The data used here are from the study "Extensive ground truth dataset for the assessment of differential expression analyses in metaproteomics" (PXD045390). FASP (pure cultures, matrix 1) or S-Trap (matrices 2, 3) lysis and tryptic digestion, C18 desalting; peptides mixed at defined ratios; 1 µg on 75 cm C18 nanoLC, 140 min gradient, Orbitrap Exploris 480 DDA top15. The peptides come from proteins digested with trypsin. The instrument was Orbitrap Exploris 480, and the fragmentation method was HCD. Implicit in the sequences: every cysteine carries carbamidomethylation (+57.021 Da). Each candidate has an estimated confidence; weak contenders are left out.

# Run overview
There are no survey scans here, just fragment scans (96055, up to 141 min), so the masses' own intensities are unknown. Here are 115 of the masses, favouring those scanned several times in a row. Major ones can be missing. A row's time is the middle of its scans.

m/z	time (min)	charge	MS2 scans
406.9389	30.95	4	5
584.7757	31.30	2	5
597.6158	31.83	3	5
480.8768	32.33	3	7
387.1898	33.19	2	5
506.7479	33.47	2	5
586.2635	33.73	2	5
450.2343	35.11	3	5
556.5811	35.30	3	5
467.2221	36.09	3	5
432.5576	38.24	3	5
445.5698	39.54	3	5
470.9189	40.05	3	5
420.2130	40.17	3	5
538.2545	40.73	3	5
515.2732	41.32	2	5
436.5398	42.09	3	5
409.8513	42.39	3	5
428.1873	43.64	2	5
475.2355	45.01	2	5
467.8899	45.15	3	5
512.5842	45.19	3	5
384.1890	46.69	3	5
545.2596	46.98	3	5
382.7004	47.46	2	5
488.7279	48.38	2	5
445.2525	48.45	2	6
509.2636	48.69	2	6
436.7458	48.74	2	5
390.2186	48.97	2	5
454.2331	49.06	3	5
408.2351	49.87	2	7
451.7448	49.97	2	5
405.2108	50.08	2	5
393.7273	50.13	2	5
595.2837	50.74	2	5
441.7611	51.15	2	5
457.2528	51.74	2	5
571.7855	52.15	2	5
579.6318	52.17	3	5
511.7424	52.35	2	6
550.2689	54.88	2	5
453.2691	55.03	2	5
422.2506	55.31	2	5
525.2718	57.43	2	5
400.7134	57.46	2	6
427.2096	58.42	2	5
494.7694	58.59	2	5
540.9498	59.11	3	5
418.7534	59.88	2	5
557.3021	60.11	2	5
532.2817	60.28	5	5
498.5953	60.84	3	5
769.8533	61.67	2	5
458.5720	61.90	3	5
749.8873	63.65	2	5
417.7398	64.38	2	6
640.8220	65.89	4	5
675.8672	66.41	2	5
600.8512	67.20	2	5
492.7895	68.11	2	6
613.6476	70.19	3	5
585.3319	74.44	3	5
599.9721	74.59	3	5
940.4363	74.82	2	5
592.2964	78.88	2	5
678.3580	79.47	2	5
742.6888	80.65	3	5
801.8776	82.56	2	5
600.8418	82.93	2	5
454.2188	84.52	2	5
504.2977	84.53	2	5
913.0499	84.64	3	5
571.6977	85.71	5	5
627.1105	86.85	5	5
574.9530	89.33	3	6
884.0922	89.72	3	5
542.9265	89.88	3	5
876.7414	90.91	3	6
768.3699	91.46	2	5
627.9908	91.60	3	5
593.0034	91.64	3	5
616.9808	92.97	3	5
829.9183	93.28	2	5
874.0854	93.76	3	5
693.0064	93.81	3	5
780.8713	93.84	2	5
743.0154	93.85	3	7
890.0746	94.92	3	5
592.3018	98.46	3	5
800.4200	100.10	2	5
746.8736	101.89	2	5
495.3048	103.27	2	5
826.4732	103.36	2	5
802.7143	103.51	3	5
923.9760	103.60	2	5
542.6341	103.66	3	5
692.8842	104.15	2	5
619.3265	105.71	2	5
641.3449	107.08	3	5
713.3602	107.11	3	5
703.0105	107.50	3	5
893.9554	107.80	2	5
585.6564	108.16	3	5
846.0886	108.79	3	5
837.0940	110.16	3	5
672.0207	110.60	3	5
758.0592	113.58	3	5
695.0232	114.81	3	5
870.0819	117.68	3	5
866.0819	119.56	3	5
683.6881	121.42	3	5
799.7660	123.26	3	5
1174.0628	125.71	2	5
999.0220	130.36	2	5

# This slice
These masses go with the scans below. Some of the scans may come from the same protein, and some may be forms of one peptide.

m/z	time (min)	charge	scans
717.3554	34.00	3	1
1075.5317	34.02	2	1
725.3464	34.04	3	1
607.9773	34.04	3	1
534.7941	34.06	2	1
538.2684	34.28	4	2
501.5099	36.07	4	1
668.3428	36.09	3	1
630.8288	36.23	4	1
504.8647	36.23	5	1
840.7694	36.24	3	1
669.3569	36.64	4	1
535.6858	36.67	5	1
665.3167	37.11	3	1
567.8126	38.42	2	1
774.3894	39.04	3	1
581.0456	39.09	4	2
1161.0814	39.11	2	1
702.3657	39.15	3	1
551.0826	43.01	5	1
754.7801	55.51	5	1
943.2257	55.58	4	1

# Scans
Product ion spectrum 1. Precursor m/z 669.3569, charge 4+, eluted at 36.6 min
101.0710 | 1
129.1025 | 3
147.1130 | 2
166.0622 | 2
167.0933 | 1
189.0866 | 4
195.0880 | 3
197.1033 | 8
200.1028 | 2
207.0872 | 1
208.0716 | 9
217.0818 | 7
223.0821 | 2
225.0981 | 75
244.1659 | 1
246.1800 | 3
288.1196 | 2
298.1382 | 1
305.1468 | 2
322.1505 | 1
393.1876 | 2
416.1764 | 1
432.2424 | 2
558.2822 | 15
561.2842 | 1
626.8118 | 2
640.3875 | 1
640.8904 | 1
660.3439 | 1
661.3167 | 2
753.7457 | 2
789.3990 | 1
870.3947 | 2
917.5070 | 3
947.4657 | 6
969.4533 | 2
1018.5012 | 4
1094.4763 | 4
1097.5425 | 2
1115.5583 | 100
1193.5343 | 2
Fragment assignments:
147.11 y1 +K
244.17 y2 +P
640.39 y11++
917.51 y16++
753.75 y20+++
217.08 b2 +SE
288.12 b3 +A
416.18 b4 +Q
129.10 y1-H2O
189.09 a2
101.07 imm. Q
640.89 y11++ iso1
Best candidate: SEAQPEAKPEAEQPVTQEKPKKPK
Confidence: 0.90
Protein: OmpA family protein (RL2752, Q1MFN3, Rhizobium johnstonii)
Apparently also in the isolation window: SHPAGTEVEGEVK (2+, m/z 670.33): b2 225.10, y2 246.18, b3 322.15, b4 393.19, y4 432.24, y5 561.28, y7 789.40, y9 947.47, y10 1018.50, b11 1094.48, y11 1115.56

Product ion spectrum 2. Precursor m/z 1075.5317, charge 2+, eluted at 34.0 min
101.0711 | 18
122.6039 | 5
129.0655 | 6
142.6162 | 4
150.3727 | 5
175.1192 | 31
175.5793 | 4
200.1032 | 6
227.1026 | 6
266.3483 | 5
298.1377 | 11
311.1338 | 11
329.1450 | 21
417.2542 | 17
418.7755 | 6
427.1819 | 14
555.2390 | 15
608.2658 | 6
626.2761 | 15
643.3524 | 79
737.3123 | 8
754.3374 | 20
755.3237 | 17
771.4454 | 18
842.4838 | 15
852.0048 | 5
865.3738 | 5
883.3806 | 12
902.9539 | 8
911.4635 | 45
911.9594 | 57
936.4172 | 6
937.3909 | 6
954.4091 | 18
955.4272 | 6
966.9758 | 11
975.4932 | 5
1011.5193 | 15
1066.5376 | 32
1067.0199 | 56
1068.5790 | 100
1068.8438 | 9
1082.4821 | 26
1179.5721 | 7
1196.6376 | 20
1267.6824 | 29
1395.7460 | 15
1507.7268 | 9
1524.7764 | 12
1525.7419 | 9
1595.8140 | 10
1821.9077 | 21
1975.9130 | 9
Fragment assignments:
175.12 y1 +R
417.25 y4 +GGK
643.35 y6 +PE
771.45 y7 +K
842.48 y8 +A
1068.58 y10 +PE
1196.64 y11 +Q
1267.68 y12 +A
1395.75 y13 +Q
1524.78 y14 +E
1595.81 y15 +A
1821.91 y17 +PE
911.46 y17++
975.49 y18++ +Q
329.15 b3 +EAQ
555.24 b5 +PE
626.28 b6 +A
755.32 b7 +E
883.38 b8 +Q
954.41 b9 +A
1082.48 b10 +Q
1507.73 b14
1975.91 b19
902.95 y17-NH3++
966.98 y18-NH3++
311.13 b3-H2O
608.27 b6-H2O
737.31 b7-H2O
865.37 b8-H2O
936.42 b9-H2O
937.39 b9-NH3
1066.54 p-H2O++
1067.02 p-NH3++
200.10 int AQ
227.10 int PE
298.14 int PEA
427.18 int PEAE
101.07 imm. Q
911.96 y17++ iso1
Best candidate: EAQPEAEQAQPEAKPEGGKR
Confidence: 0.99
Protein: OmpA family protein (RL2752, Q1MFN3, Rhizobium johnstonii)

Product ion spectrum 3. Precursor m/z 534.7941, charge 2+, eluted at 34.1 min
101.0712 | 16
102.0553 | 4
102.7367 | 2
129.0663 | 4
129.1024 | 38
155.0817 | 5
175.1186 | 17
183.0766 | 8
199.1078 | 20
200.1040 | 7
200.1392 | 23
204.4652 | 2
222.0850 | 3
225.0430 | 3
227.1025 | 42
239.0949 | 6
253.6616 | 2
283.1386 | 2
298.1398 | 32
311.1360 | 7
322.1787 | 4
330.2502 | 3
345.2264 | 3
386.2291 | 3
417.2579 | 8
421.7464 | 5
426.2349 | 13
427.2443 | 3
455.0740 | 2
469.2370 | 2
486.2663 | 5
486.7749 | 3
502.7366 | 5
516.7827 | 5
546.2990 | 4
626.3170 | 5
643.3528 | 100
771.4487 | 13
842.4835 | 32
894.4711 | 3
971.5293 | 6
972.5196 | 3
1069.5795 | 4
Relative to scan 2, this peptide measures about 1081.48 Da lighter. Shared peaks include scan 2's y1, y4, y6, y7 and y8.
Fragment assignments:
175.12 y1 +R
417.26 y4 +GGK
546.30 y5 +E
643.35 y6 +P
322.18 y6++
771.45 y7 +K
386.23 y7++
842.48 y8 +A
421.75 y8++
971.53 y9 +E
486.27 y9++
227.10 b2 +PE
298.14 b3 +A
426.23 b4 +K
894.47 b9
199.11 a2
200.14 int AK
469.24 int PEGGK
102.06 imm. E
Best candidate: PEAKPEGGKR
Confidence: 0.99
Protein: OmpA family protein (RL2752, Q1MFN3, Rhizobium johnstonii)

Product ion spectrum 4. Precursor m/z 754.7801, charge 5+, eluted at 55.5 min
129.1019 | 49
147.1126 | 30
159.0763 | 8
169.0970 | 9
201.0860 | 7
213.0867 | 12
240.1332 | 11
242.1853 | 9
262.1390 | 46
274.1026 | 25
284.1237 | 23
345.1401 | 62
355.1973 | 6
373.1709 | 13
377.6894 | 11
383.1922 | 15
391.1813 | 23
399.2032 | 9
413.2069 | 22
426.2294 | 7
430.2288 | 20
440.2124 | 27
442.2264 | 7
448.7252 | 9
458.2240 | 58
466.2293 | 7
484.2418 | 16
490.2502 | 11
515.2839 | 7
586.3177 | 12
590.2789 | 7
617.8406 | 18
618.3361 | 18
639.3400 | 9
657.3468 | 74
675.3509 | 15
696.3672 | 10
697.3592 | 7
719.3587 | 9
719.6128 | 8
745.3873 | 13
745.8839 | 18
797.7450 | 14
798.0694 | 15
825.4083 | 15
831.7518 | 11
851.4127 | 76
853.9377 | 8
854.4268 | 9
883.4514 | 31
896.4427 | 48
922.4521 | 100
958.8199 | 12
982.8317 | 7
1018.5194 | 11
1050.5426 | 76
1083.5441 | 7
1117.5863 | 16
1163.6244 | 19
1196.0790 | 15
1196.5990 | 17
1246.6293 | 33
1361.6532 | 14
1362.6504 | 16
Fragment assignments:
147.11 y1 +K
515.28 y5
883.45 y9
442.23 y9++
853.94 y17++
797.75 y24+++
1246.63 y25++ +T
958.82 y29+++
201.09 b2 +AE
458.22 b4 +KE
377.69 b7++ +AQP
825.41 b8 +A
413.21 b8++
896.44 b9 +A
448.73 b9++
590.28 b12++ +PDA
129.10 y1-H2O
426.23 y4-H2O
697.36 y7-H2O
696.37 y14-H2O++
440.21 b4-H2O
1361.65 b14-H2O
1362.65 b14-NH3
430.23 a4
240.13 int PAA
284.12 int APD
355.20 int KPE
383.19 int PDAV
484.24 int PDAVT
Best candidate: AEKEAQPAAPDAVTPTAESAKPEATPEAKPAAEAPAEK
Confidence: 0.90
Protein: OmpA family protein (RL2752, Q1MFN3, Rhizobium johnstonii)
Apparently also in the isolation window: SADALKAPTYVEDK (2+, m/z 754.38): b2 159.08, y2 262.14, b3 274.10, b4 345.14, y3 391.18, y4 490.25, b6 586.32, y7 851.41, y8 922.45, b10 1018.52, y9 1050.54, b11 1117.59, y10 1163.62

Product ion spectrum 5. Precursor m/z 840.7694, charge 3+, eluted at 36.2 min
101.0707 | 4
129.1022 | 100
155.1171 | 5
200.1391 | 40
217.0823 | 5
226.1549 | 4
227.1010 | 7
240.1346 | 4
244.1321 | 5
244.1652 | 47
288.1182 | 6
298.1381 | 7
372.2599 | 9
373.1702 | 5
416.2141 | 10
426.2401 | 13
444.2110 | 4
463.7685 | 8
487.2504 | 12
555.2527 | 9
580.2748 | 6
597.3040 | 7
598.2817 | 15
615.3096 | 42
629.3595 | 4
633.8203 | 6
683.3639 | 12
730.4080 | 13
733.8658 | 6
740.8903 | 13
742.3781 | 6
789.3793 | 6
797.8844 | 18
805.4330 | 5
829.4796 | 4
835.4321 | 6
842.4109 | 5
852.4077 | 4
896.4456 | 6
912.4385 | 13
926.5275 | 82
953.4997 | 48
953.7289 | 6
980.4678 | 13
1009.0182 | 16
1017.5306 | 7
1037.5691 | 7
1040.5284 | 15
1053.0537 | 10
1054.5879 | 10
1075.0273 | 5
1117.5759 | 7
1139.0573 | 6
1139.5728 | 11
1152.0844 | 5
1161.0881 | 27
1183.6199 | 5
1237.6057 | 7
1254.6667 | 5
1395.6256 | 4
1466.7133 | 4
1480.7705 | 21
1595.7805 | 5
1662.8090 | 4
Fragment assignments:
244.17 y2 +PK
372.26 y3 +K
629.36 y5 +QE
730.41 y6 +T
829.48 y7 +V
926.53 y8 +P
463.77 y8++
1054.59 y9 +Q
1183.62 y10 +E
1254.67 y11 +A
1480.77 y13 +PE
740.89 y13++
953.50 y17++
1017.53 y18++ +Q
1053.05 y19++ +A
1117.58 y20++ +E
1161.09 y21++ +S
200.14 b2 +AK
416.21 b4 +SE
487.25 b5 +A
244.13 b5++
615.31 b6 +Q
912.44 b9 +PEA
1040.53 b10 +K
633.82 b12++ +PE
1466.71 b14 +AE
733.87 b14++
797.88 b15++ +Q
1075.03 b20++
1139.06 b21++ +K
129.10 y1-H2O
226.15 y2-H2O
1037.57 y9-NH3
683.36 y12-H2O++
896.45 y16-NH3++
1009.02 y18-NH3++
1152.08 y21-H2O++
597.30 b6-H2O
598.28 b6-NH3
789.38 b15-NH3++
217.08 int SE
227.10 int PE
288.12 int SEA
298.14 int PEA
101.07 imm. Q
Best candidate: AKSEAQPEAKPEAEQPVTQEKPK
Confidence: 0.99
Protein: OmpA family protein (RL2752, Q1MFN3, Rhizobium johnstonii)

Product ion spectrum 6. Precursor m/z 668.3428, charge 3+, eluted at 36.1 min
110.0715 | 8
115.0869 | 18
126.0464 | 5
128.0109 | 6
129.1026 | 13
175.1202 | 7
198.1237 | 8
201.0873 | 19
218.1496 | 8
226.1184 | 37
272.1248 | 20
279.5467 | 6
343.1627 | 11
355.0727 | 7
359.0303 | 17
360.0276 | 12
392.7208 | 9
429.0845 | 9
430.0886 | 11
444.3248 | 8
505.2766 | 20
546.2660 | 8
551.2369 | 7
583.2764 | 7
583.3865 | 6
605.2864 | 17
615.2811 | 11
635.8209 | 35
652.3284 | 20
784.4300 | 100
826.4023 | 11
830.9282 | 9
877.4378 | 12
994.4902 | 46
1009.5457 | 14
Fragment assignments:
175.12 y1 +R
784.43 y7
392.72 y7++
1009.55 y9 +PQ
505.28 y9++
201.09 b2 +AE
272.12 b3 +A
343.16 b4 +A
826.40 b8
994.49 b10 +PA
546.27 b11++ +P
830.93 b16++
198.12 int PQ-CO
226.12 int PQ
652.33 int PKEEPA
Best candidate: AEAAPKEEPAPQPESKPAR
Confidence: 0.99
Protein: OmpA family protein (RL2752, Q1MFN3, Rhizobium johnstonii)

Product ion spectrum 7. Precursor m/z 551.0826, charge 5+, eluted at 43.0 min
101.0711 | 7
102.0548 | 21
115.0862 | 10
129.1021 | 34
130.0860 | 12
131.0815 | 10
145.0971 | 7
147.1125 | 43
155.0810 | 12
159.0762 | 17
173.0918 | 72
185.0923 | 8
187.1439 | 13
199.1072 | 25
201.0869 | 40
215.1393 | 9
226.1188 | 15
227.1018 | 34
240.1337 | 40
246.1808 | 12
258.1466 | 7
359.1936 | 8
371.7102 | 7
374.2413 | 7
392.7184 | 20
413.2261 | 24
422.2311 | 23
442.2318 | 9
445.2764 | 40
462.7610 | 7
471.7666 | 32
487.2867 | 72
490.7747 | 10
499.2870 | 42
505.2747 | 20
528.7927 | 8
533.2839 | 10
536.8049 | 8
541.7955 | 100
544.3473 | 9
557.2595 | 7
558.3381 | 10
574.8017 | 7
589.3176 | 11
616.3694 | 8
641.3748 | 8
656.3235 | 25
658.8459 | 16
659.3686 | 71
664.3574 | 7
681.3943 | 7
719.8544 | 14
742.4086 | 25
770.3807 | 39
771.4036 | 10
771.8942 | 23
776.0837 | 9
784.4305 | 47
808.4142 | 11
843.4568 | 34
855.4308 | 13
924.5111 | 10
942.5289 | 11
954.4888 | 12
Against scan 6, this peptide measures about 748.37 Da heavier. The peaks in common include that scan's b2, y7, y7++ and y9++.
Fragment assignments:
558.34 y5
784.43 y7 +PE
392.72 y7++
505.27 y9++ +PQ
589.32 y11++ +PA
201.09 b2 +AE
658.85 b13++
173.09 a2
101.07 imm. Q
102.05 imm. E
Best candidate: AEPEPPKAEAAPKEEPAPQPESKPAR
Confidence: 0.60
Alternative assignments: other (confidence 0.40)
Protein: OmpA family protein (RL2752, Q1MFN3, Rhizobium johnstonii), if the peptide is right
Apparently also in the isolation window: AGLAEDVAQVK (2+, m/z 550.80): y1 147.11, y2 246.18, y3 374.24, b5 442.23, y4 445.28, y5 544.35, b6 557.26, b7 656.32, y6 659.37, b10 954.49

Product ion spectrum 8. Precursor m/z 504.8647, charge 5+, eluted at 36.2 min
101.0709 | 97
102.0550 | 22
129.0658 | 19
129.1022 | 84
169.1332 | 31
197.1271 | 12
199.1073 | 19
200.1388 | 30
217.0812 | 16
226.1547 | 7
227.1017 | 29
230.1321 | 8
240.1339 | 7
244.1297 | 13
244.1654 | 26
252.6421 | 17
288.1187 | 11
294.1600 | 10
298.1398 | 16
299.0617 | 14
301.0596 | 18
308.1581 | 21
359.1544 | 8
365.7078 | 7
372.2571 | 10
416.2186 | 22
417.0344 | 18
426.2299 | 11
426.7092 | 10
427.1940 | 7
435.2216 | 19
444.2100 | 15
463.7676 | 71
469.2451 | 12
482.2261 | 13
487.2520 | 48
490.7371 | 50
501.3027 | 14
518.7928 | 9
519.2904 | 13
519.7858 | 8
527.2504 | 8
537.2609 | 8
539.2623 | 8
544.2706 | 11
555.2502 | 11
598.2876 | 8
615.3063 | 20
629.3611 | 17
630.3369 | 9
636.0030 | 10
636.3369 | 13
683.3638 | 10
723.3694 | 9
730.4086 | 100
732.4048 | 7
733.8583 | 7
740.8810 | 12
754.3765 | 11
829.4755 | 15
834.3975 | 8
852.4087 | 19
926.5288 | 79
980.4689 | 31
Same neutral mass as scan 5, in a different charge state and at about the same time. Recurring here: that scan's y2, y3, y5, y6, y7, y8, y8++ and y13++.
Fragment assignments:
244.17 y2 +PK
372.26 y3 +K
501.30 y4 +E
629.36 y5 +Q
730.41 y6 +T
365.71 y6++
829.48 y7 +V
926.53 y8 +P
463.77 y8++
740.88 y13++
636.00 y17+++
200.14 b2 +AK
487.25 b5 +SEA
244.13 b5++
615.31 b6 +Q
308.16 b6++
733.86 b14++
129.10 y1-H2O
226.15 y2-H2O
518.79 y9-H2O++
469.25 b5-H2O
598.29 b6-NH3
169.13 int PV-CO
197.13 int PV
199.11 int PE-CO
217.08 int SE
227.10 int PE
288.12 int SEA
298.14 int PEA
359.15 int TQE
101.07 imm. Q
102.06 imm. E
636.34 y17+++ iso1
Best candidate: AKSEAQPEAKPEAEQPVTQEKPK
Confidence: 0.99
Protein: OmpA family protein (RL2752, Q1MFN3, Rhizobium johnstonii)

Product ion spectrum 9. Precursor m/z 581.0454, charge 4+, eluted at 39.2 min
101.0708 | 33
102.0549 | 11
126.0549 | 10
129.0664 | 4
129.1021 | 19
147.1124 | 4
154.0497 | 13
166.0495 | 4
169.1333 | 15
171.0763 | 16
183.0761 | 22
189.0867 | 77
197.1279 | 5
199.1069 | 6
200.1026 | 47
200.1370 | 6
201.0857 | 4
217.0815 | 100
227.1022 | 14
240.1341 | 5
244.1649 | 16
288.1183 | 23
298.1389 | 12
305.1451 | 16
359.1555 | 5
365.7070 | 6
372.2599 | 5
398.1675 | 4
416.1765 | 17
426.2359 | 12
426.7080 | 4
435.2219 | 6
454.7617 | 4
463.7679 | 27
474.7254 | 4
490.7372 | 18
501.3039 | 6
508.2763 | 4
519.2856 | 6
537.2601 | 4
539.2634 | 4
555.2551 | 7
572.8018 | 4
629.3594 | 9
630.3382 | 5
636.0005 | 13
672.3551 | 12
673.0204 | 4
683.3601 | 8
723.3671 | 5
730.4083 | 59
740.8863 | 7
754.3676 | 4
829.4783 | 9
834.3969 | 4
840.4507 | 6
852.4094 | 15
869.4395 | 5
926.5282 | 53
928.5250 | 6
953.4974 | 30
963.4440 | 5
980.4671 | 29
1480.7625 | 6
Compared with scan 5, this peptide measures about 199.13 Da lighter. The peaks in common include scan 5's y5, y6, y7, y8, y8++, y13, y13++ and y17++. Moved by the same mass: scan 5's b4 to 217.08 (b2 here), b5 to 288.12 (b3 here), b6 to 416.18 (b4 here).
Fragment assignments:
147.11 y1 +K
244.16 y2 +P
372.26 y3 +K
501.30 y4 +E
629.36 y5 +Q
730.41 y6 +T
365.71 y6++
829.48 y7 +V
926.53 y8 +P
463.77 y8++
1480.76 y13
740.89 y13++
840.45 y15++ +AK
953.50 y17++ +PE
636.00 y17+++
217.08 b2 +SE
288.12 b3 +A
416.18 b4 +Q
129.10 y1-H2O
454.76 y8-H2O++
519.29 y9-NH3++
398.17 b4-H2O
189.09 a2
169.13 int PV-CO
183.08 int EA-H2O
197.13 int PV
199.11 int PE-CO
200.10 int AQ
200.14 int AK
201.09 int EA
227.10 int PE
298.14 int PEA
359.16 int TQE
426.24 int PEAK
101.07 imm. Q
102.05 imm. E
Best candidate: SEAQPEAKPEAEQPVTQEKPK
Confidence: 0.99
Protein: OmpA family protein (RL2752, Q1MFN3, Rhizobium johnstonii)

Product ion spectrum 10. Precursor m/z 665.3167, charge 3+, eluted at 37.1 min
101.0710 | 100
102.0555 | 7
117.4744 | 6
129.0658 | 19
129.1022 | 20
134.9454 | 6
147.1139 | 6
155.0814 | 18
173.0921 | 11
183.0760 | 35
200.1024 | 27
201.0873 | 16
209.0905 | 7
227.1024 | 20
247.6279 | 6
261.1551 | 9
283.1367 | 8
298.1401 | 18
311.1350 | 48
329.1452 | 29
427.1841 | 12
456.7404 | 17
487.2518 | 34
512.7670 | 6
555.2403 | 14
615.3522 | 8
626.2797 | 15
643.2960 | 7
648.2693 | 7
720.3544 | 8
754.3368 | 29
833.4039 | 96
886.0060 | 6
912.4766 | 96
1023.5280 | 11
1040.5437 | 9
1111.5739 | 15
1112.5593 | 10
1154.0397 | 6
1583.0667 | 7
Compared with scan 2, the neutral mass is about 156.12 Da lighter. Recurring here: that scan's b3, b5 and b6. Shifted by that mass, divided by the ion's charge: scan 2's y10 to 912.48 (y9 here), y12 to 1111.57 (y11 here), y17++ to 833.40 (y16++ here).
Fragment assignments:
147.11 y1 +K
261.16 y3 +GG
487.25 y5 +PE
615.35 y6 +K
912.48 y9 +PEA
456.74 y9++
1040.54 y10 +Q
1111.57 y11 +A
720.35 y14++ +AEQ
833.40 y16++ +PE
201.09 b2 +EA
329.15 b3 +Q
555.24 b5 +PE
626.28 b6 +A
129.10 y1-H2O
1023.53 y10-NH3
183.08 b2-H2O
311.14 b3-H2O
102.06 a1
173.09 a2
200.10 int AQ
209.09 int PE-H2O
227.10 int PE
298.14 int PEA
427.18 int PEAE
101.07 imm. Q
Best candidate: EAQPEAEQAQPEAKPEGGK
Confidence: 0.99
Protein: OmpA family protein (RL2752, Q1MFN3, Rhizobium johnstonii)

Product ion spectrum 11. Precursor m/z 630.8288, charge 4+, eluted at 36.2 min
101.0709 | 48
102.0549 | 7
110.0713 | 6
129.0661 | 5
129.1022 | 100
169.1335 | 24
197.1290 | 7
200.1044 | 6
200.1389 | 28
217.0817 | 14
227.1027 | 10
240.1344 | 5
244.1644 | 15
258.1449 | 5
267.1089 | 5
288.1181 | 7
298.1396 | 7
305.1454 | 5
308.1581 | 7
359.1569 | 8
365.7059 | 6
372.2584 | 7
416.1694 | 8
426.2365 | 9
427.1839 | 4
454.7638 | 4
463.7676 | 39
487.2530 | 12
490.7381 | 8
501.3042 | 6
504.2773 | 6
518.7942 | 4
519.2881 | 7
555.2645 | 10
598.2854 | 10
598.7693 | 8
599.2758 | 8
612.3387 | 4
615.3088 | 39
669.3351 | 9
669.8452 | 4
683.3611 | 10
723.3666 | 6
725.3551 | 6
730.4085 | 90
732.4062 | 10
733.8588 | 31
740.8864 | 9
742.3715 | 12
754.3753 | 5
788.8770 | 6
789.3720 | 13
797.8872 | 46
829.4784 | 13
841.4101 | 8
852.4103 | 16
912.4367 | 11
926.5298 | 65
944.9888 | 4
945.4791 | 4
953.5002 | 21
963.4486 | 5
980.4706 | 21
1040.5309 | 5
The same neutral mass as scan 5, at another charge and at about the same time. Recurring here: scan 5's y2, y3, y6, y7, y8, y8++, y13++ and y17++.
Fragment assignments:
244.16 y2 +PK
372.26 y3 +K
501.30 y4 +E
730.41 y6 +TQ
365.71 y6++
829.48 y7 +V
926.53 y8 +P
463.77 y8++
740.89 y13++
953.50 y17++
200.14 b2 +AK
487.25 b5 +SEA
615.31 b6 +Q
308.16 b6++
841.41 b8 +PE
912.44 b9 +A
1040.53 b10 +K
669.34 b13++ +PEA
733.86 b14++ +E
797.89 b15++ +Q
129.10 y1-H2O
612.34 y5-NH3
454.76 y8-H2O++
518.79 y9-H2O++
519.29 y9-NH3++
683.36 y12-H2O++
944.99 y17-NH3++
598.29 b6-NH3
725.36 b14-NH3++
788.88 b15-H2O++
789.37 b15-NH3++
169.13 int PV-CO
197.13 int PV
200.10 int AQ
217.08 int SE
227.10 int PE
240.13 int EK-H2O
258.14 int EK
288.12 int SEA
298.14 int PEA
359.16 int TQE
426.24 int PEAK
427.18 int PEAE
101.07 imm. Q
102.05 imm. E
Best candidate: AKSEAQPEAKPEAEQPVTQEKPK
Confidence: 0.99
Protein: OmpA family protein (RL2752, Q1MFN3, Rhizobium johnstonii)

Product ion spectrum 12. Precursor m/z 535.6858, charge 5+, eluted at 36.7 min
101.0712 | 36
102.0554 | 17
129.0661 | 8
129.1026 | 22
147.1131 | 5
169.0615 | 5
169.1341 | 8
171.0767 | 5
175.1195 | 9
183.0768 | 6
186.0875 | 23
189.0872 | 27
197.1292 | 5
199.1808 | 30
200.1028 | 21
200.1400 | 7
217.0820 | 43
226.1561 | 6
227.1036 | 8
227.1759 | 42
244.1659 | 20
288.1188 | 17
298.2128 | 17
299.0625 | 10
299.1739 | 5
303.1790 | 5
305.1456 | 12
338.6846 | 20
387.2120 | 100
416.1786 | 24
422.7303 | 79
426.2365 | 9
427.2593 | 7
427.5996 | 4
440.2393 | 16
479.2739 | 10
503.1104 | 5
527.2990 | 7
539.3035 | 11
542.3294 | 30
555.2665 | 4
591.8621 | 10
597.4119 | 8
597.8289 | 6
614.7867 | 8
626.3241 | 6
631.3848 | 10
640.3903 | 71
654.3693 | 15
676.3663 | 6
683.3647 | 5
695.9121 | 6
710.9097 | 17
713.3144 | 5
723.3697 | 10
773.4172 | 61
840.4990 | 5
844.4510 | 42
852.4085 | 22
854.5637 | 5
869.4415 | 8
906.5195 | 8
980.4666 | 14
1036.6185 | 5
Same neutral mass as scan 1, in a different charge state and at about the same time. Shared peaks include that scan's b2, b3, b4, y1, y2 and y11++.
Fragment assignments:
147.11 y1 +K
244.17 y2 +P
597.41 y5 +PKK
542.33 y9++
591.86 y10++ +V
640.39 y11++ +P
427.26 y11+++
217.08 b2 +SE
288.12 b3 +A
416.18 b4 +Q
713.31 b7 +PEA
129.10 y1-H2O
226.16 y2-H2O
631.38 y11-H2O++
695.91 y12-NH3++
189.09 a2
426.24 int PEAK
101.07 imm. Q
102.06 imm. E
Best candidate: SEAQPEAKPEAEQPVTQEKPKKPK
Confidence: 0.90
Protein: OmpA family protein (RL2752, Q1MFN3, Rhizobium johnstonii)
Apparently also in the isolation window: LIAPHVHQR (2+, m/z 535.81): y1 175.12, b2 227.18, b3 298.21, y2 303.18, y3 440.24, y4 539.30, y5 676.37, y6 773.42, y7 844.45

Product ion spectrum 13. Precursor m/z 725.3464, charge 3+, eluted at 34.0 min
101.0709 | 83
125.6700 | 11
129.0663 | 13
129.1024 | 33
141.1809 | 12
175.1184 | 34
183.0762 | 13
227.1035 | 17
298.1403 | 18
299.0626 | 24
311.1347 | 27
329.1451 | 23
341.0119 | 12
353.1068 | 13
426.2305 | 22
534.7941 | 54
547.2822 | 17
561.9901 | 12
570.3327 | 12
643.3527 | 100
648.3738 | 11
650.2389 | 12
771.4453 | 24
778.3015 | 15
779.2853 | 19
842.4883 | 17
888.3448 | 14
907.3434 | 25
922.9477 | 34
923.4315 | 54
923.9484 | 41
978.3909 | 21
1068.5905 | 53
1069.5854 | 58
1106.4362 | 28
Against scan 2, the neutral mass is about 23.97 Da heavier. Shared peaks include scan 2's b3, y1, y6, y7, y8 and y10. Shifted by that mass: scan 2's b6 to 650.24, b7 to 779.29, b8 to 907.34, b9 to 978.39, b10 to 1106.44.
Fragment assignments:
175.12 y1 +R
643.35 y6
771.45 y7 +K
842.49 y8 +A
1068.59 y10 +PE
534.79 y10++
923.43 y17++
329.15 b3 +EAQ
650.24 b6 +PE[Cation:Al]A
779.29 b7 +E
907.34 b8 +Q
978.39 b9 +A
1106.44 b10 +Q
183.08 b2-H2O
311.13 b3-H2O
227.10 int PE
298.14 int PEA
101.07 imm. Q
1069.59 y10 iso1
Best candidate: EAQPEAEQAQPEAKPEGGKR with an aluminium ion in place of three protons (+23.958 Da) (unlocalised)
Confidence: 0.90
Protein: OmpA family protein (RL2752, Q1MFN3, Rhizobium johnstonii)

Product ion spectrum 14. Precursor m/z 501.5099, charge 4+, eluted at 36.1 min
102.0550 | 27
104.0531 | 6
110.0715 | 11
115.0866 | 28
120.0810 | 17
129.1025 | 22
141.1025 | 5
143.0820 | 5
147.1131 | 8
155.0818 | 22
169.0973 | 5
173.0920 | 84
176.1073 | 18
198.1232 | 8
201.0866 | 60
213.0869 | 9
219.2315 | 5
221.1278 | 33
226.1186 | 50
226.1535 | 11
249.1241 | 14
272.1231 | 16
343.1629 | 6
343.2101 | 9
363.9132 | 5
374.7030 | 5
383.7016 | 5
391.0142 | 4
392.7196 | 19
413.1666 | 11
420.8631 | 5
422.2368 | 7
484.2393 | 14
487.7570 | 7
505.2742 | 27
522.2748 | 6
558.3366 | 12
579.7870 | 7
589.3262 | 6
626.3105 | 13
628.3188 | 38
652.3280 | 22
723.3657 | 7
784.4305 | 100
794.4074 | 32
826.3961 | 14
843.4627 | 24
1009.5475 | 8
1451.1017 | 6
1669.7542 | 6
The same neutral mass as scan 6, at another charge and at about the same time. The peaks in common include that scan's b2, b3, b4, b8, y7, y7++, y9 and y9++.
Fragment assignments:
343.21 y3 +PAR
558.34 y5 +SK
784.43 y7 +PE
392.72 y7++
1009.55 y9 +PQ
505.27 y9++
589.33 y11++ +PA
201.09 b2 +AE
272.12 b3 +A
343.16 b4 +A
826.40 b8
173.09 a2
115.09 int AA-CO
141.10 int AP-CO
143.08 int AA
169.10 int AP
198.12 int PQ-CO
226.12 int PQ
226.15 int PK
484.24 int PKEE
652.33 int PKEEPA
102.06 imm. E
Best candidate: AEAAPKEEPAPQPESKPAR
Confidence: 0.90
Protein: OmpA family protein (RL2752, Q1MFN3, Rhizobium johnstonii)

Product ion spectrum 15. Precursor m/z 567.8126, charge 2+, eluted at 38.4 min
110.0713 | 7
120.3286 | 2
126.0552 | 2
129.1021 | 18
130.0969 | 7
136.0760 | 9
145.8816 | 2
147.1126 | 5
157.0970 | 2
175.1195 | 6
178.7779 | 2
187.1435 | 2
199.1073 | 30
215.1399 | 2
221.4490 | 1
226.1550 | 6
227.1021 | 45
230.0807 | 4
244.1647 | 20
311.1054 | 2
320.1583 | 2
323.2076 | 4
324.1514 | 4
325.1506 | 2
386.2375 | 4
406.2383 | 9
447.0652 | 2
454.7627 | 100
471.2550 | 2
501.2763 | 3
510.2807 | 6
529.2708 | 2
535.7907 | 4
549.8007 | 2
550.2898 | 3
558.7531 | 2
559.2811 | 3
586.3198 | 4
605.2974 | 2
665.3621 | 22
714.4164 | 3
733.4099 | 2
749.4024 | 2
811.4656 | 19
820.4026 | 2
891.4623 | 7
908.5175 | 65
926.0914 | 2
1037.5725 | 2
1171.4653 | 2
Fragment assignments:
147.11 y1 +K
244.16 y2 +P
386.24 y4 +AA
586.32 y6 +AE
714.42 y7 +K
811.47 y8 +P
406.24 y8++
908.52 y9 +P
454.76 y9++
1037.57 y10 +E
227.10 b2 +PE
324.15 b3 +P
891.46 b9
129.10 y1-H2O
226.16 y2-H2O
510.28 y10-H2O++
199.11 a2
323.21 int PPK
Best candidate: PEPPKAEAAPK
Confidence: 0.99
Protein: OmpA family protein (RL2752, Q1MFN3, Rhizobium johnstonii)

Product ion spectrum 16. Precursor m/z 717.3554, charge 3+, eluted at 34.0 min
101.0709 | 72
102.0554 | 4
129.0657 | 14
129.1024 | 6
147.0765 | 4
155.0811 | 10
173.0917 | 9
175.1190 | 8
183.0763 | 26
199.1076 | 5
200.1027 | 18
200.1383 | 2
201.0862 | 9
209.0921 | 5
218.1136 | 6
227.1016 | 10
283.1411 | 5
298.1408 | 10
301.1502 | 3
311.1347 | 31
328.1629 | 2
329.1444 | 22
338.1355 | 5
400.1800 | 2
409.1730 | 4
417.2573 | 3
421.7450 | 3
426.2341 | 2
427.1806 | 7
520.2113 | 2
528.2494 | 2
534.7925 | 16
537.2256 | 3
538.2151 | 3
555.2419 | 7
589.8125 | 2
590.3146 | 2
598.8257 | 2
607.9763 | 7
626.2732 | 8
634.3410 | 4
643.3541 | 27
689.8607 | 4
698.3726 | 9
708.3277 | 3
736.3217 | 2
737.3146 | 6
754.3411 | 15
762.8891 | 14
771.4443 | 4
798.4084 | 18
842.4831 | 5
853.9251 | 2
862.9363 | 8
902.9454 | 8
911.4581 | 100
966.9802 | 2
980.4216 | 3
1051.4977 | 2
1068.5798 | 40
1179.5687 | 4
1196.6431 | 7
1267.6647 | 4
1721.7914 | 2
Same neutral mass as scan 2, at another charge and at about the same time. Recurring here: scan 2's y4, y6, y7, y8, y10, y11, y12 and y17++.
Fragment assignments:
175.12 y1 +R
417.26 y4 +GGK
643.35 y6 +PE
771.44 y7 +K
842.48 y8 +A
421.75 y8++
1068.58 y10 +PE
534.79 y10++
1196.64 y11 +Q
598.83 y11++
1267.66 y12 +A
634.34 y12++
698.37 y13++ +Q
762.89 y14++ +E
798.41 y15++ +A
862.94 y16++ +E
911.46 y17++ +P
607.98 y17+++
201.09 b2 +EA
329.14 b3 +Q
555.24 b5 +PE
626.27 b6 +A
754.34 b14++
589.81 y11-H2O++
590.31 y11-NH3++
689.86 y13-NH3++
853.93 y16-H2O++
902.95 y17-NH3++
966.98 y18-NH3++
183.08 b2-H2O
311.13 b3-H2O
409.17 b4-NH3
537.23 b5-H2O
538.22 b5-NH3
737.31 b7-H2O
102.06 a1
173.09 a2
301.15 a3
199.11 int PE-CO
200.10 int AQ
200.14 int AK
209.09 int PE-H2O
227.10 int PE
298.14 int PEA
328.16 int QAQ
400.18 int AEQA
426.23 int PEAK
427.18 int PEAE
101.07 imm. Q
Best candidate: EAQPEAEQAQPEAKPEGGKR
Confidence: 0.99
Protein: OmpA family protein (RL2752, Q1MFN3, Rhizobium johnstonii)

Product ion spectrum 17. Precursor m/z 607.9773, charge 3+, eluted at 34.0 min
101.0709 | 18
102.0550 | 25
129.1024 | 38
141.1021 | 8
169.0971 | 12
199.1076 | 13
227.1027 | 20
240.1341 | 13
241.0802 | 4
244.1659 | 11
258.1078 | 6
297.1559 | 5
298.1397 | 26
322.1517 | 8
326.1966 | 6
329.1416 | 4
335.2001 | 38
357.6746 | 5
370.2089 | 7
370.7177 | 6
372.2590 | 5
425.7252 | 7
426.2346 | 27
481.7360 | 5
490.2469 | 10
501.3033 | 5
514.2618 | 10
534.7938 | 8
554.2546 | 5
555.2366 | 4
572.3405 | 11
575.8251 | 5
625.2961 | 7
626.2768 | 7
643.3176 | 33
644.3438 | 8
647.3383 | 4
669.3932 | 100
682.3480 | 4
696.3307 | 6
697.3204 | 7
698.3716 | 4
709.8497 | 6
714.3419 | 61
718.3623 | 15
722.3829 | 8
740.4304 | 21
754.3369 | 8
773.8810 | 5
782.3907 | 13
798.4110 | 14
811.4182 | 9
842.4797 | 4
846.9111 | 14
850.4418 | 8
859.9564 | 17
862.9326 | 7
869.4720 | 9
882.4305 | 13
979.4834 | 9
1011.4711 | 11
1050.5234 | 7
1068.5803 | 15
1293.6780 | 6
Compared with scan 16, this peptide measures about 328.13 Da lighter. Recurring here: that scan's y8, y10, y10++, y13++, y15++ and y16++. Moved by the same mass: scan 16's b5 to 227.10 (b2 here), b6 to 298.14 (b3 here).
Fragment assignments:
842.48 y8
1068.58 y10 +PE
534.79 y10++
698.37 y13++ +QAQ
798.41 y15++ +AE
862.93 y16++ +E
227.10 b2 +PE
298.14 b3 +A
555.24 b5 +EQ
626.28 b6 +A
754.34 b7 +Q
199.11 a2
101.07 imm. Q
102.06 imm. E
Best candidate: PEAEQAQPEAKPEGGKR
Confidence: 0.99
Protein: OmpA family protein (RL2752, Q1MFN3, Rhizobium johnstonii)

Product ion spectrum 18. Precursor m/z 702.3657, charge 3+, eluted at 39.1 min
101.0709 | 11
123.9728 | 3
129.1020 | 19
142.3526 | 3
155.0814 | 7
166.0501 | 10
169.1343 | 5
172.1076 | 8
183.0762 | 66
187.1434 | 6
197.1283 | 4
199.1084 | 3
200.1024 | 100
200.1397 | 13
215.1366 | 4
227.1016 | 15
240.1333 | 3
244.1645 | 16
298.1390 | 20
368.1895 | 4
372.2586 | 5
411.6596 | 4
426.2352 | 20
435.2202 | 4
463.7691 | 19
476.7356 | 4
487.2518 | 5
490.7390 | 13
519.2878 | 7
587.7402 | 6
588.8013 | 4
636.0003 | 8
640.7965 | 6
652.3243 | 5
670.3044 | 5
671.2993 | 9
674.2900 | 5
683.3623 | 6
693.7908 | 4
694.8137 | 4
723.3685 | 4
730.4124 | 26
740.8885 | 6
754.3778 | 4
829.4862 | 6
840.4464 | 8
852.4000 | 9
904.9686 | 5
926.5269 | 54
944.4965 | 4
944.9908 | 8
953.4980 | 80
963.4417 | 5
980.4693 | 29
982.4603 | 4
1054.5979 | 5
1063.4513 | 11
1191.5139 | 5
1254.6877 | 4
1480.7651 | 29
Relative to scan 9, the neutral mass is about 216.08 Da lighter. Shared peaks include that scan's y7, y8, y8++, y13, y13++, y15++, y17++ and y17+++. Shifted by that mass: scan 9's b4 to 200.10 (b2 here).
Fragment assignments:
244.16 y2 +PK
372.26 y3 +K
730.41 y6 +TQE
829.49 y7 +V
926.53 y8 +P
463.77 y8++
1054.60 y9 +Q
1254.69 y11 +AE
1480.77 y13 +PE
740.89 y13++
840.45 y15++ +AK
904.97 y16++ +E
953.50 y17++ +P
636.00 y17+++
200.10 b2 +AQ
129.10 y1-H2O
519.29 y9-NH3++
683.36 y12-H2O++
944.50 y17-H2O++
944.99 y17-NH3++
183.08 b2-NH3
172.11 a2
169.13 int PV-CO
197.13 int PV
199.11 int PE-CO
200.14 int AK
227.10 int PE
298.14 int PEA
426.24 int PEAK
487.25 int TQEK
101.07 imm. Q
Best candidate: AQPEAKPEAEQPVTQEKPK
Confidence: 0.95
Protein: OmpA family protein (RL2752, Q1MFN3, Rhizobium johnstonii)

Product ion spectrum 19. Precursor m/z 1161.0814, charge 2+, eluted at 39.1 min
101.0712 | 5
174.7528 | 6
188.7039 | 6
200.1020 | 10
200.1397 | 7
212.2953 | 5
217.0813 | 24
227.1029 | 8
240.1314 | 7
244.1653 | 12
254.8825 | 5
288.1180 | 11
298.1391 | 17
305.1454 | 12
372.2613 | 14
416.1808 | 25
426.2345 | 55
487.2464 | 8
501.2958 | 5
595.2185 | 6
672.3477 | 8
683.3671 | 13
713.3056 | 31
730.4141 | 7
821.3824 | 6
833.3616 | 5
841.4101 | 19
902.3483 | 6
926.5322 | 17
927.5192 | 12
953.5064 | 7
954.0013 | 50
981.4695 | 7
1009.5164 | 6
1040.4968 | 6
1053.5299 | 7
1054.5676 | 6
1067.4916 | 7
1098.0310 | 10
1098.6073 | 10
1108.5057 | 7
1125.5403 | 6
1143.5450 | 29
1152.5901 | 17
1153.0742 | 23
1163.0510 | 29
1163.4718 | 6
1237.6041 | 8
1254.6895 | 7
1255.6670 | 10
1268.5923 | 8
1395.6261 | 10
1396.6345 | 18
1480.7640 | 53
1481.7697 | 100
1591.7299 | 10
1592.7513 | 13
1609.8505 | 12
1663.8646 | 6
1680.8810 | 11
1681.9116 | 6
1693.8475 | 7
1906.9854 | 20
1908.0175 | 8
The same neutral mass as scan 9, at another charge and at about the same time. Recurring here: that scan's b4, y2, y3, y4, y6, y8, y13 and y17++.
Fragment assignments:
244.17 y2 +PK
372.26 y3 +K
501.30 y4 +E
730.41 y6 +TQ
926.53 y8 +PV
1254.69 y11 +AEQ
1480.76 y13 +PE
953.51 y17++
217.08 b2 +SE
288.12 b3 +A
416.18 b4 +Q
713.31 b7 +PEA
841.41 b8 +K
1067.49 b10 +PE
1395.63 b13 +AEQ
1591.73 b15 +PV
683.37 y12-H2O++
1152.59 p-NH3++
298.14 int PEA
426.23 int PEAK
101.07 imm. Q
Best candidate: SEAQPEAKPEAEQPVTQEKPK
Confidence: 0.99
Protein: OmpA family protein (RL2752, Q1MFN3, Rhizobium johnstonii)

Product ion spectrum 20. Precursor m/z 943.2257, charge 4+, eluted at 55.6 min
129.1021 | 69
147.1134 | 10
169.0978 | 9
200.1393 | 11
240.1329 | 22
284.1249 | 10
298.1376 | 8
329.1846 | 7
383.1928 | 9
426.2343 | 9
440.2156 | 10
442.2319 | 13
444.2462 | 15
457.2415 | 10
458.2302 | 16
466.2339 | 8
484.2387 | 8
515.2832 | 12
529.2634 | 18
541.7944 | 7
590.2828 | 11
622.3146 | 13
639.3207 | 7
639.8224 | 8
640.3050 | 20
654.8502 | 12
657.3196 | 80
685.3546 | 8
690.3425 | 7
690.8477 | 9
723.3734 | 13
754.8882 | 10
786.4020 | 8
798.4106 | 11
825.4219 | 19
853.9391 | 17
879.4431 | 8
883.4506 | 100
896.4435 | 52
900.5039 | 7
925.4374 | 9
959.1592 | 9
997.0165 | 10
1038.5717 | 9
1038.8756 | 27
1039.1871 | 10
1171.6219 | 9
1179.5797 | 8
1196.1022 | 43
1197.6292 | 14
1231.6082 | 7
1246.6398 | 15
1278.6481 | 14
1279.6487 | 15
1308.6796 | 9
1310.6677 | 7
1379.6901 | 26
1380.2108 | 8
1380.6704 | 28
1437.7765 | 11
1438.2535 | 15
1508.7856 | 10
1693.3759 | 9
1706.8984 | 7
Same neutral mass as scan 4, in a different charge state and at about the same time. Recurring here: that scan's b9, b12++, y1, y5, y9, y9++, y17++ and y25++.
Fragment assignments:
147.11 y1 +K
444.25 y4 +PAE
515.28 y5 +A
786.40 y8 +AAE
883.45 y9 +P
442.23 y9++
541.79 y11++ +AK
1308.68 y13 +PE
654.85 y13++
853.94 y17++
997.02 y20++ +SAK
1196.10 y24++
1246.64 y25++ +T
1508.79 y31++
329.18 b3 +AEK
458.23 b4 +E
529.26 b5 +A
657.32 b6 +Q
825.42 b8 +PA
896.44 b9 +A
1179.58 b12 +PDA
590.28 b12++
1278.65 b13 +V
639.82 b13++
1379.69 b14 +T
690.34 b14++
1231.61 b25++
129.10 y1-H2O
426.23 y4-H2O
1380.21 y28-H2O++
1380.67 y28-NH3++
440.22 b4-H2O
639.32 b6-H2O
640.31 b6-NH3
169.10 int PA
200.14 int AK
240.13 int PAA
284.12 int APD
383.19 int PDAV
457.24 int KEAQ
484.24 int PDAVT
690.85 b14++ iso1
1279.65 b13 iso1
Best candidate: AEKEAQPAAPDAVTPTAESAKPEATPEAKPAAEAPAEK
Confidence: 0.99
Protein: OmpA family protein (RL2752, Q1MFN3, Rhizobium johnstonii)

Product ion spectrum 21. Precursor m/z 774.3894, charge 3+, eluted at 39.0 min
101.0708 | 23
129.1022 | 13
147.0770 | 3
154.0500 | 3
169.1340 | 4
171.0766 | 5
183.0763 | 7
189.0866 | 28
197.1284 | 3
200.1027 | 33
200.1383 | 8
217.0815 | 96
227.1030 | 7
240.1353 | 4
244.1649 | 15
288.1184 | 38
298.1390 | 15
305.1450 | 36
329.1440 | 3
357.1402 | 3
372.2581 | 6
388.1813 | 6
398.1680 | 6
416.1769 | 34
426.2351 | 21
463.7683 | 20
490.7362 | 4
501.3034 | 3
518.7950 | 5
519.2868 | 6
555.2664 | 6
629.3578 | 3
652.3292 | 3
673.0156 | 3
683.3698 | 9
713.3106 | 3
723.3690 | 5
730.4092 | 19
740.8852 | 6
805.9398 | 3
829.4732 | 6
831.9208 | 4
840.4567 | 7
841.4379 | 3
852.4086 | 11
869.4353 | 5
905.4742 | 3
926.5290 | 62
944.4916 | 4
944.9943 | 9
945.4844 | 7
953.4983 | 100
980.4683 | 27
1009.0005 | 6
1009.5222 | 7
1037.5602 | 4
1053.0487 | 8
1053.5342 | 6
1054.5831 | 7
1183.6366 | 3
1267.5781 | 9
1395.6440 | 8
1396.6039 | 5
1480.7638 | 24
The same neutral mass as scan 19, at another charge and at about the same time. Recurring here: scan 19's b13, y2, y3, y4, y6, y8, y13 and y17++.
Fragment assignments:
244.16 y2 +PK
372.26 y3 +K
501.30 y4 +E
629.36 y5 +Q
730.41 y6 +T
829.47 y7 +V
926.53 y8 +P
463.77 y8++
1054.58 y9 +Q
1183.64 y10 +E
1480.76 y13 +PEA
740.89 y13++
840.46 y15++ +AK
953.50 y17++ +PE
1053.05 y19++ +AQ
217.08 b2 +SE
288.12 b3 +A
416.18 b4 +Q
713.31 b7 +PEA
1267.58 b12
1395.64 b13 +Q
129.10 y1-H2O
1037.56 y9-NH3
518.80 y9-H2O++
519.29 y9-NH3++
944.49 y17-H2O++
398.17 b4-H2O
189.09 a2
388.18 a4
169.13 int PV-CO
197.13 int PV
200.10 int AQ
200.14 int AK
227.10 int PE
298.14 int PEA
329.14 int EAQ
426.24 int PEAK
652.33 int PEAKPE
683.37 int PVTQEK
101.07 imm. Q
944.99 y17-H2O++ iso1
Best candidate: SEAQPEAKPEAEQPVTQEKPK
Confidence: 0.99
Protein: OmpA family protein (RL2752, Q1MFN3, Rhizobium johnstonii)

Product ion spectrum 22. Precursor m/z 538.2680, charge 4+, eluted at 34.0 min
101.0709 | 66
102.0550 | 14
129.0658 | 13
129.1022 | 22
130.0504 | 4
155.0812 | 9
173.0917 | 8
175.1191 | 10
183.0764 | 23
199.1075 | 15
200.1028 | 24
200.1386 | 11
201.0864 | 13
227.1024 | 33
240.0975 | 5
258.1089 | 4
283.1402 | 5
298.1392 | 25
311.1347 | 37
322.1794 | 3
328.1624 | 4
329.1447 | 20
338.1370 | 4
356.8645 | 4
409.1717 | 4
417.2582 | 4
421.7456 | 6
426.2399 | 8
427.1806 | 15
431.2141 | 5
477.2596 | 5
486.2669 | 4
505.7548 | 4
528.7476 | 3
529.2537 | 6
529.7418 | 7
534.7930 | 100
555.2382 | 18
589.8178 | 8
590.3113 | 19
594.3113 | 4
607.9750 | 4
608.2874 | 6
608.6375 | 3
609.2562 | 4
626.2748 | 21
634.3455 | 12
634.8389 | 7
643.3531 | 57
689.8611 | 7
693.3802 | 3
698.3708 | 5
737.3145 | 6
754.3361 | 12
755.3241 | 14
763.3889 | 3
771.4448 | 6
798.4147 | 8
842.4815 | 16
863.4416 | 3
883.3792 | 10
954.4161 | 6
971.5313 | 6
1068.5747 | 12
The same neutral mass as scan 16, at another charge and at about the same time. Shared peaks include scan 16's y8, y8++, y10, y10++, y12++, y13++, y15++ and y17+++.
Fragment assignments:
175.12 y1 +R
417.26 y4 +GGK
643.35 y6 +PE
322.18 y6++
771.44 y7 +K
842.48 y8 +A
421.75 y8++
971.53 y9 +E
486.27 y9++
1068.57 y10 +P
534.79 y10++
356.86 y10+++
634.35 y12++ +AQ
698.37 y13++ +Q
798.41 y15++ +AE
607.98 y17+++ +PE
201.09 b2 +EA
329.14 b3 +Q
555.24 b5 +PE
626.27 b6 +A
755.32 b7 +E
883.38 b8 +Q
954.42 b9 +A
477.26 y9-H2O++
589.82 y11-H2O++
590.31 y11-NH3++
689.86 y13-NH3++
183.08 b2-H2O
311.13 b3-H2O
409.17 b4-NH3
609.26 b6-NH3
737.31 b7-H2O
102.06 a1
173.09 a2
199.11 int PE-CO
200.10 int AQ
200.14 int AK
227.10 int PE
240.10 int EQ-H2O
258.11 int EQ
298.14 int PEA
328.16 int QAQ
427.18 int PEAE
101.07 imm. Q
Best candidate: EAQPEAEQAQPEAKPEGGKR
Confidence: 0.99
Protein: OmpA family protein (RL2752, Q1MFN3, Rhizobium johnstonii)

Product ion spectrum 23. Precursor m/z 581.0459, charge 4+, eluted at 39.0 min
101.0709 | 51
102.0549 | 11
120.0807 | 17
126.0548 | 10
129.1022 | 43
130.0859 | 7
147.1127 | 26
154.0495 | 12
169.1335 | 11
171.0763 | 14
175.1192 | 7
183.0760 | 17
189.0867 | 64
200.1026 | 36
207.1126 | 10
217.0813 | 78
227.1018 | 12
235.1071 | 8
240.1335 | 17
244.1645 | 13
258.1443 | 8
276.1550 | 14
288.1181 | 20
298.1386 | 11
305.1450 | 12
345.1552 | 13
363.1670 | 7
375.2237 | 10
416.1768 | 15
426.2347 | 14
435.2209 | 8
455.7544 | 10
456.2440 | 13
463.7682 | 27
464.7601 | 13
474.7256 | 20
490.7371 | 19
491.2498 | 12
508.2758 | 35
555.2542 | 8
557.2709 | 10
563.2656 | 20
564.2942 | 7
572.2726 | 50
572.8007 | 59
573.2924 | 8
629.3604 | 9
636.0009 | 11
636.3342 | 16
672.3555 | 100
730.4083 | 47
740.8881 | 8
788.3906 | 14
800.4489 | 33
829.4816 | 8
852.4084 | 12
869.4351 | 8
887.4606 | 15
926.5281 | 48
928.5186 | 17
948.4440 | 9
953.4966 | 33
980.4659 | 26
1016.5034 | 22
Same precursor as scan 9 and at about the same time. Shared peaks include that scan's y5, y6, y7, y8, y8++, y13++, y17++ and y17+++.
Fragment assignments:
147.11 y1 +K
244.16 y2 +P
629.36 y5 +QEK
730.41 y6 +T
829.48 y7 +V
926.53 y8 +P
463.77 y8++
740.89 y13++
953.50 y17++
636.00 y17+++
217.08 b2 +SE
288.12 b3 +A
416.18 b4 +Q
129.10 y1-H2O
130.09 y1-NH3
189.09 a2
298.14 int PEA
426.23 int PEAK
101.07 imm. Q
102.05 imm. E
636.33 y17+++ iso1
Best candidate: SEAQPEAKPEAEQPVTQEKPK
Confidence: 0.99
Protein: OmpA family protein (RL2752, Q1MFN3, Rhizobium johnstonii)

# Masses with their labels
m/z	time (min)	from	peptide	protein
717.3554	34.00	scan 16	EAQPEAEQAQPEAKPEGGKR	OmpA family protein (Q1MFN3)
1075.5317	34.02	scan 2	EAQPEAEQAQPEAKPEGGKR	OmpA family protein (Q1MFN3)
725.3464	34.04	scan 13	EAQPEAEQAQPEAKPEGGKR plus an aluminium ion in place of three protons (+23.958 Da), site not determined	OmpA family protein (Q1MFN3)
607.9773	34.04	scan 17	PEAEQAQPEAKPEGGKR	OmpA family protein (Q1MFN3)
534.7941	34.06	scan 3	PEAKPEGGKR	OmpA family protein (Q1MFN3)
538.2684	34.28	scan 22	EAQPEAEQAQPEAKPEGGKR	OmpA family protein (Q1MFN3)
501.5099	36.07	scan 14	AEAAPKEEPAPQPESKPAR	OmpA family protein (Q1MFN3)
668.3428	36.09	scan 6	AEAAPKEEPAPQPESKPAR	OmpA family protein (Q1MFN3)
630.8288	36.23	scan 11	AKSEAQPEAKPEAEQPVTQEKPK	OmpA family protein (Q1MFN3)
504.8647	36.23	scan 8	AKSEAQPEAKPEAEQPVTQEKPK	OmpA family protein (Q1MFN3)
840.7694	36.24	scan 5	AKSEAQPEAKPEAEQPVTQEKPK	OmpA family protein (Q1MFN3)
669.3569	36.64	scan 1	SEAQPEAKPEAEQPVTQEKPKKPK	OmpA family protein (Q1MFN3)
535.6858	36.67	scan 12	SEAQPEAKPEAEQPVTQEKPKKPK	OmpA family protein (Q1MFN3)
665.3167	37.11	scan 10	EAQPEAEQAQPEAKPEGGK	OmpA family protein (Q1MFN3)
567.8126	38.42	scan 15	PEPPKAEAAPK	OmpA family protein (Q1MFN3)
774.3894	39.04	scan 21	SEAQPEAKPEAEQPVTQEKPK	OmpA family protein (Q1MFN3)
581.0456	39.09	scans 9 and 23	SEAQPEAKPEAEQPVTQEKPK	OmpA family protein (Q1MFN3)
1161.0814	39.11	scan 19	SEAQPEAKPEAEQPVTQEKPK	OmpA family protein (Q1MFN3)
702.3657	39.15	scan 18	AQPEAKPEAEQPVTQEKPK	OmpA family protein (Q1MFN3)
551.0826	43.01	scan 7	AEPEPPKAEAAPKEEPAPQPESKPAR (uncertain)	OmpA family protein (Q1MFN3), if the peptide is right
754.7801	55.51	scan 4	AEKEAQPAAPDAVTPTAESAKPEATPEAKPAAEAPAEK	OmpA family protein (Q1MFN3)
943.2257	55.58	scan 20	AEKEAQPAAPDAVTPTAESAKPEATPEAKPAAEAPAEK	OmpA family protein (Q1MFN3)

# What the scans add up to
- Scans 1, 2, 3, 4, 5, 6, 8, 9, 10, 11, 12, 13, 14, 15, 16, 17, 18, 19, 20, 21, 22 and 23: 11 peptides of OmpA family protein (RL2752, Q1MFN3, Rhizobium johnstonii). These scans cover residues 103-126, 128-153, 170-189 and 206-243 of its 729 residues. Scan 7 may belong here too.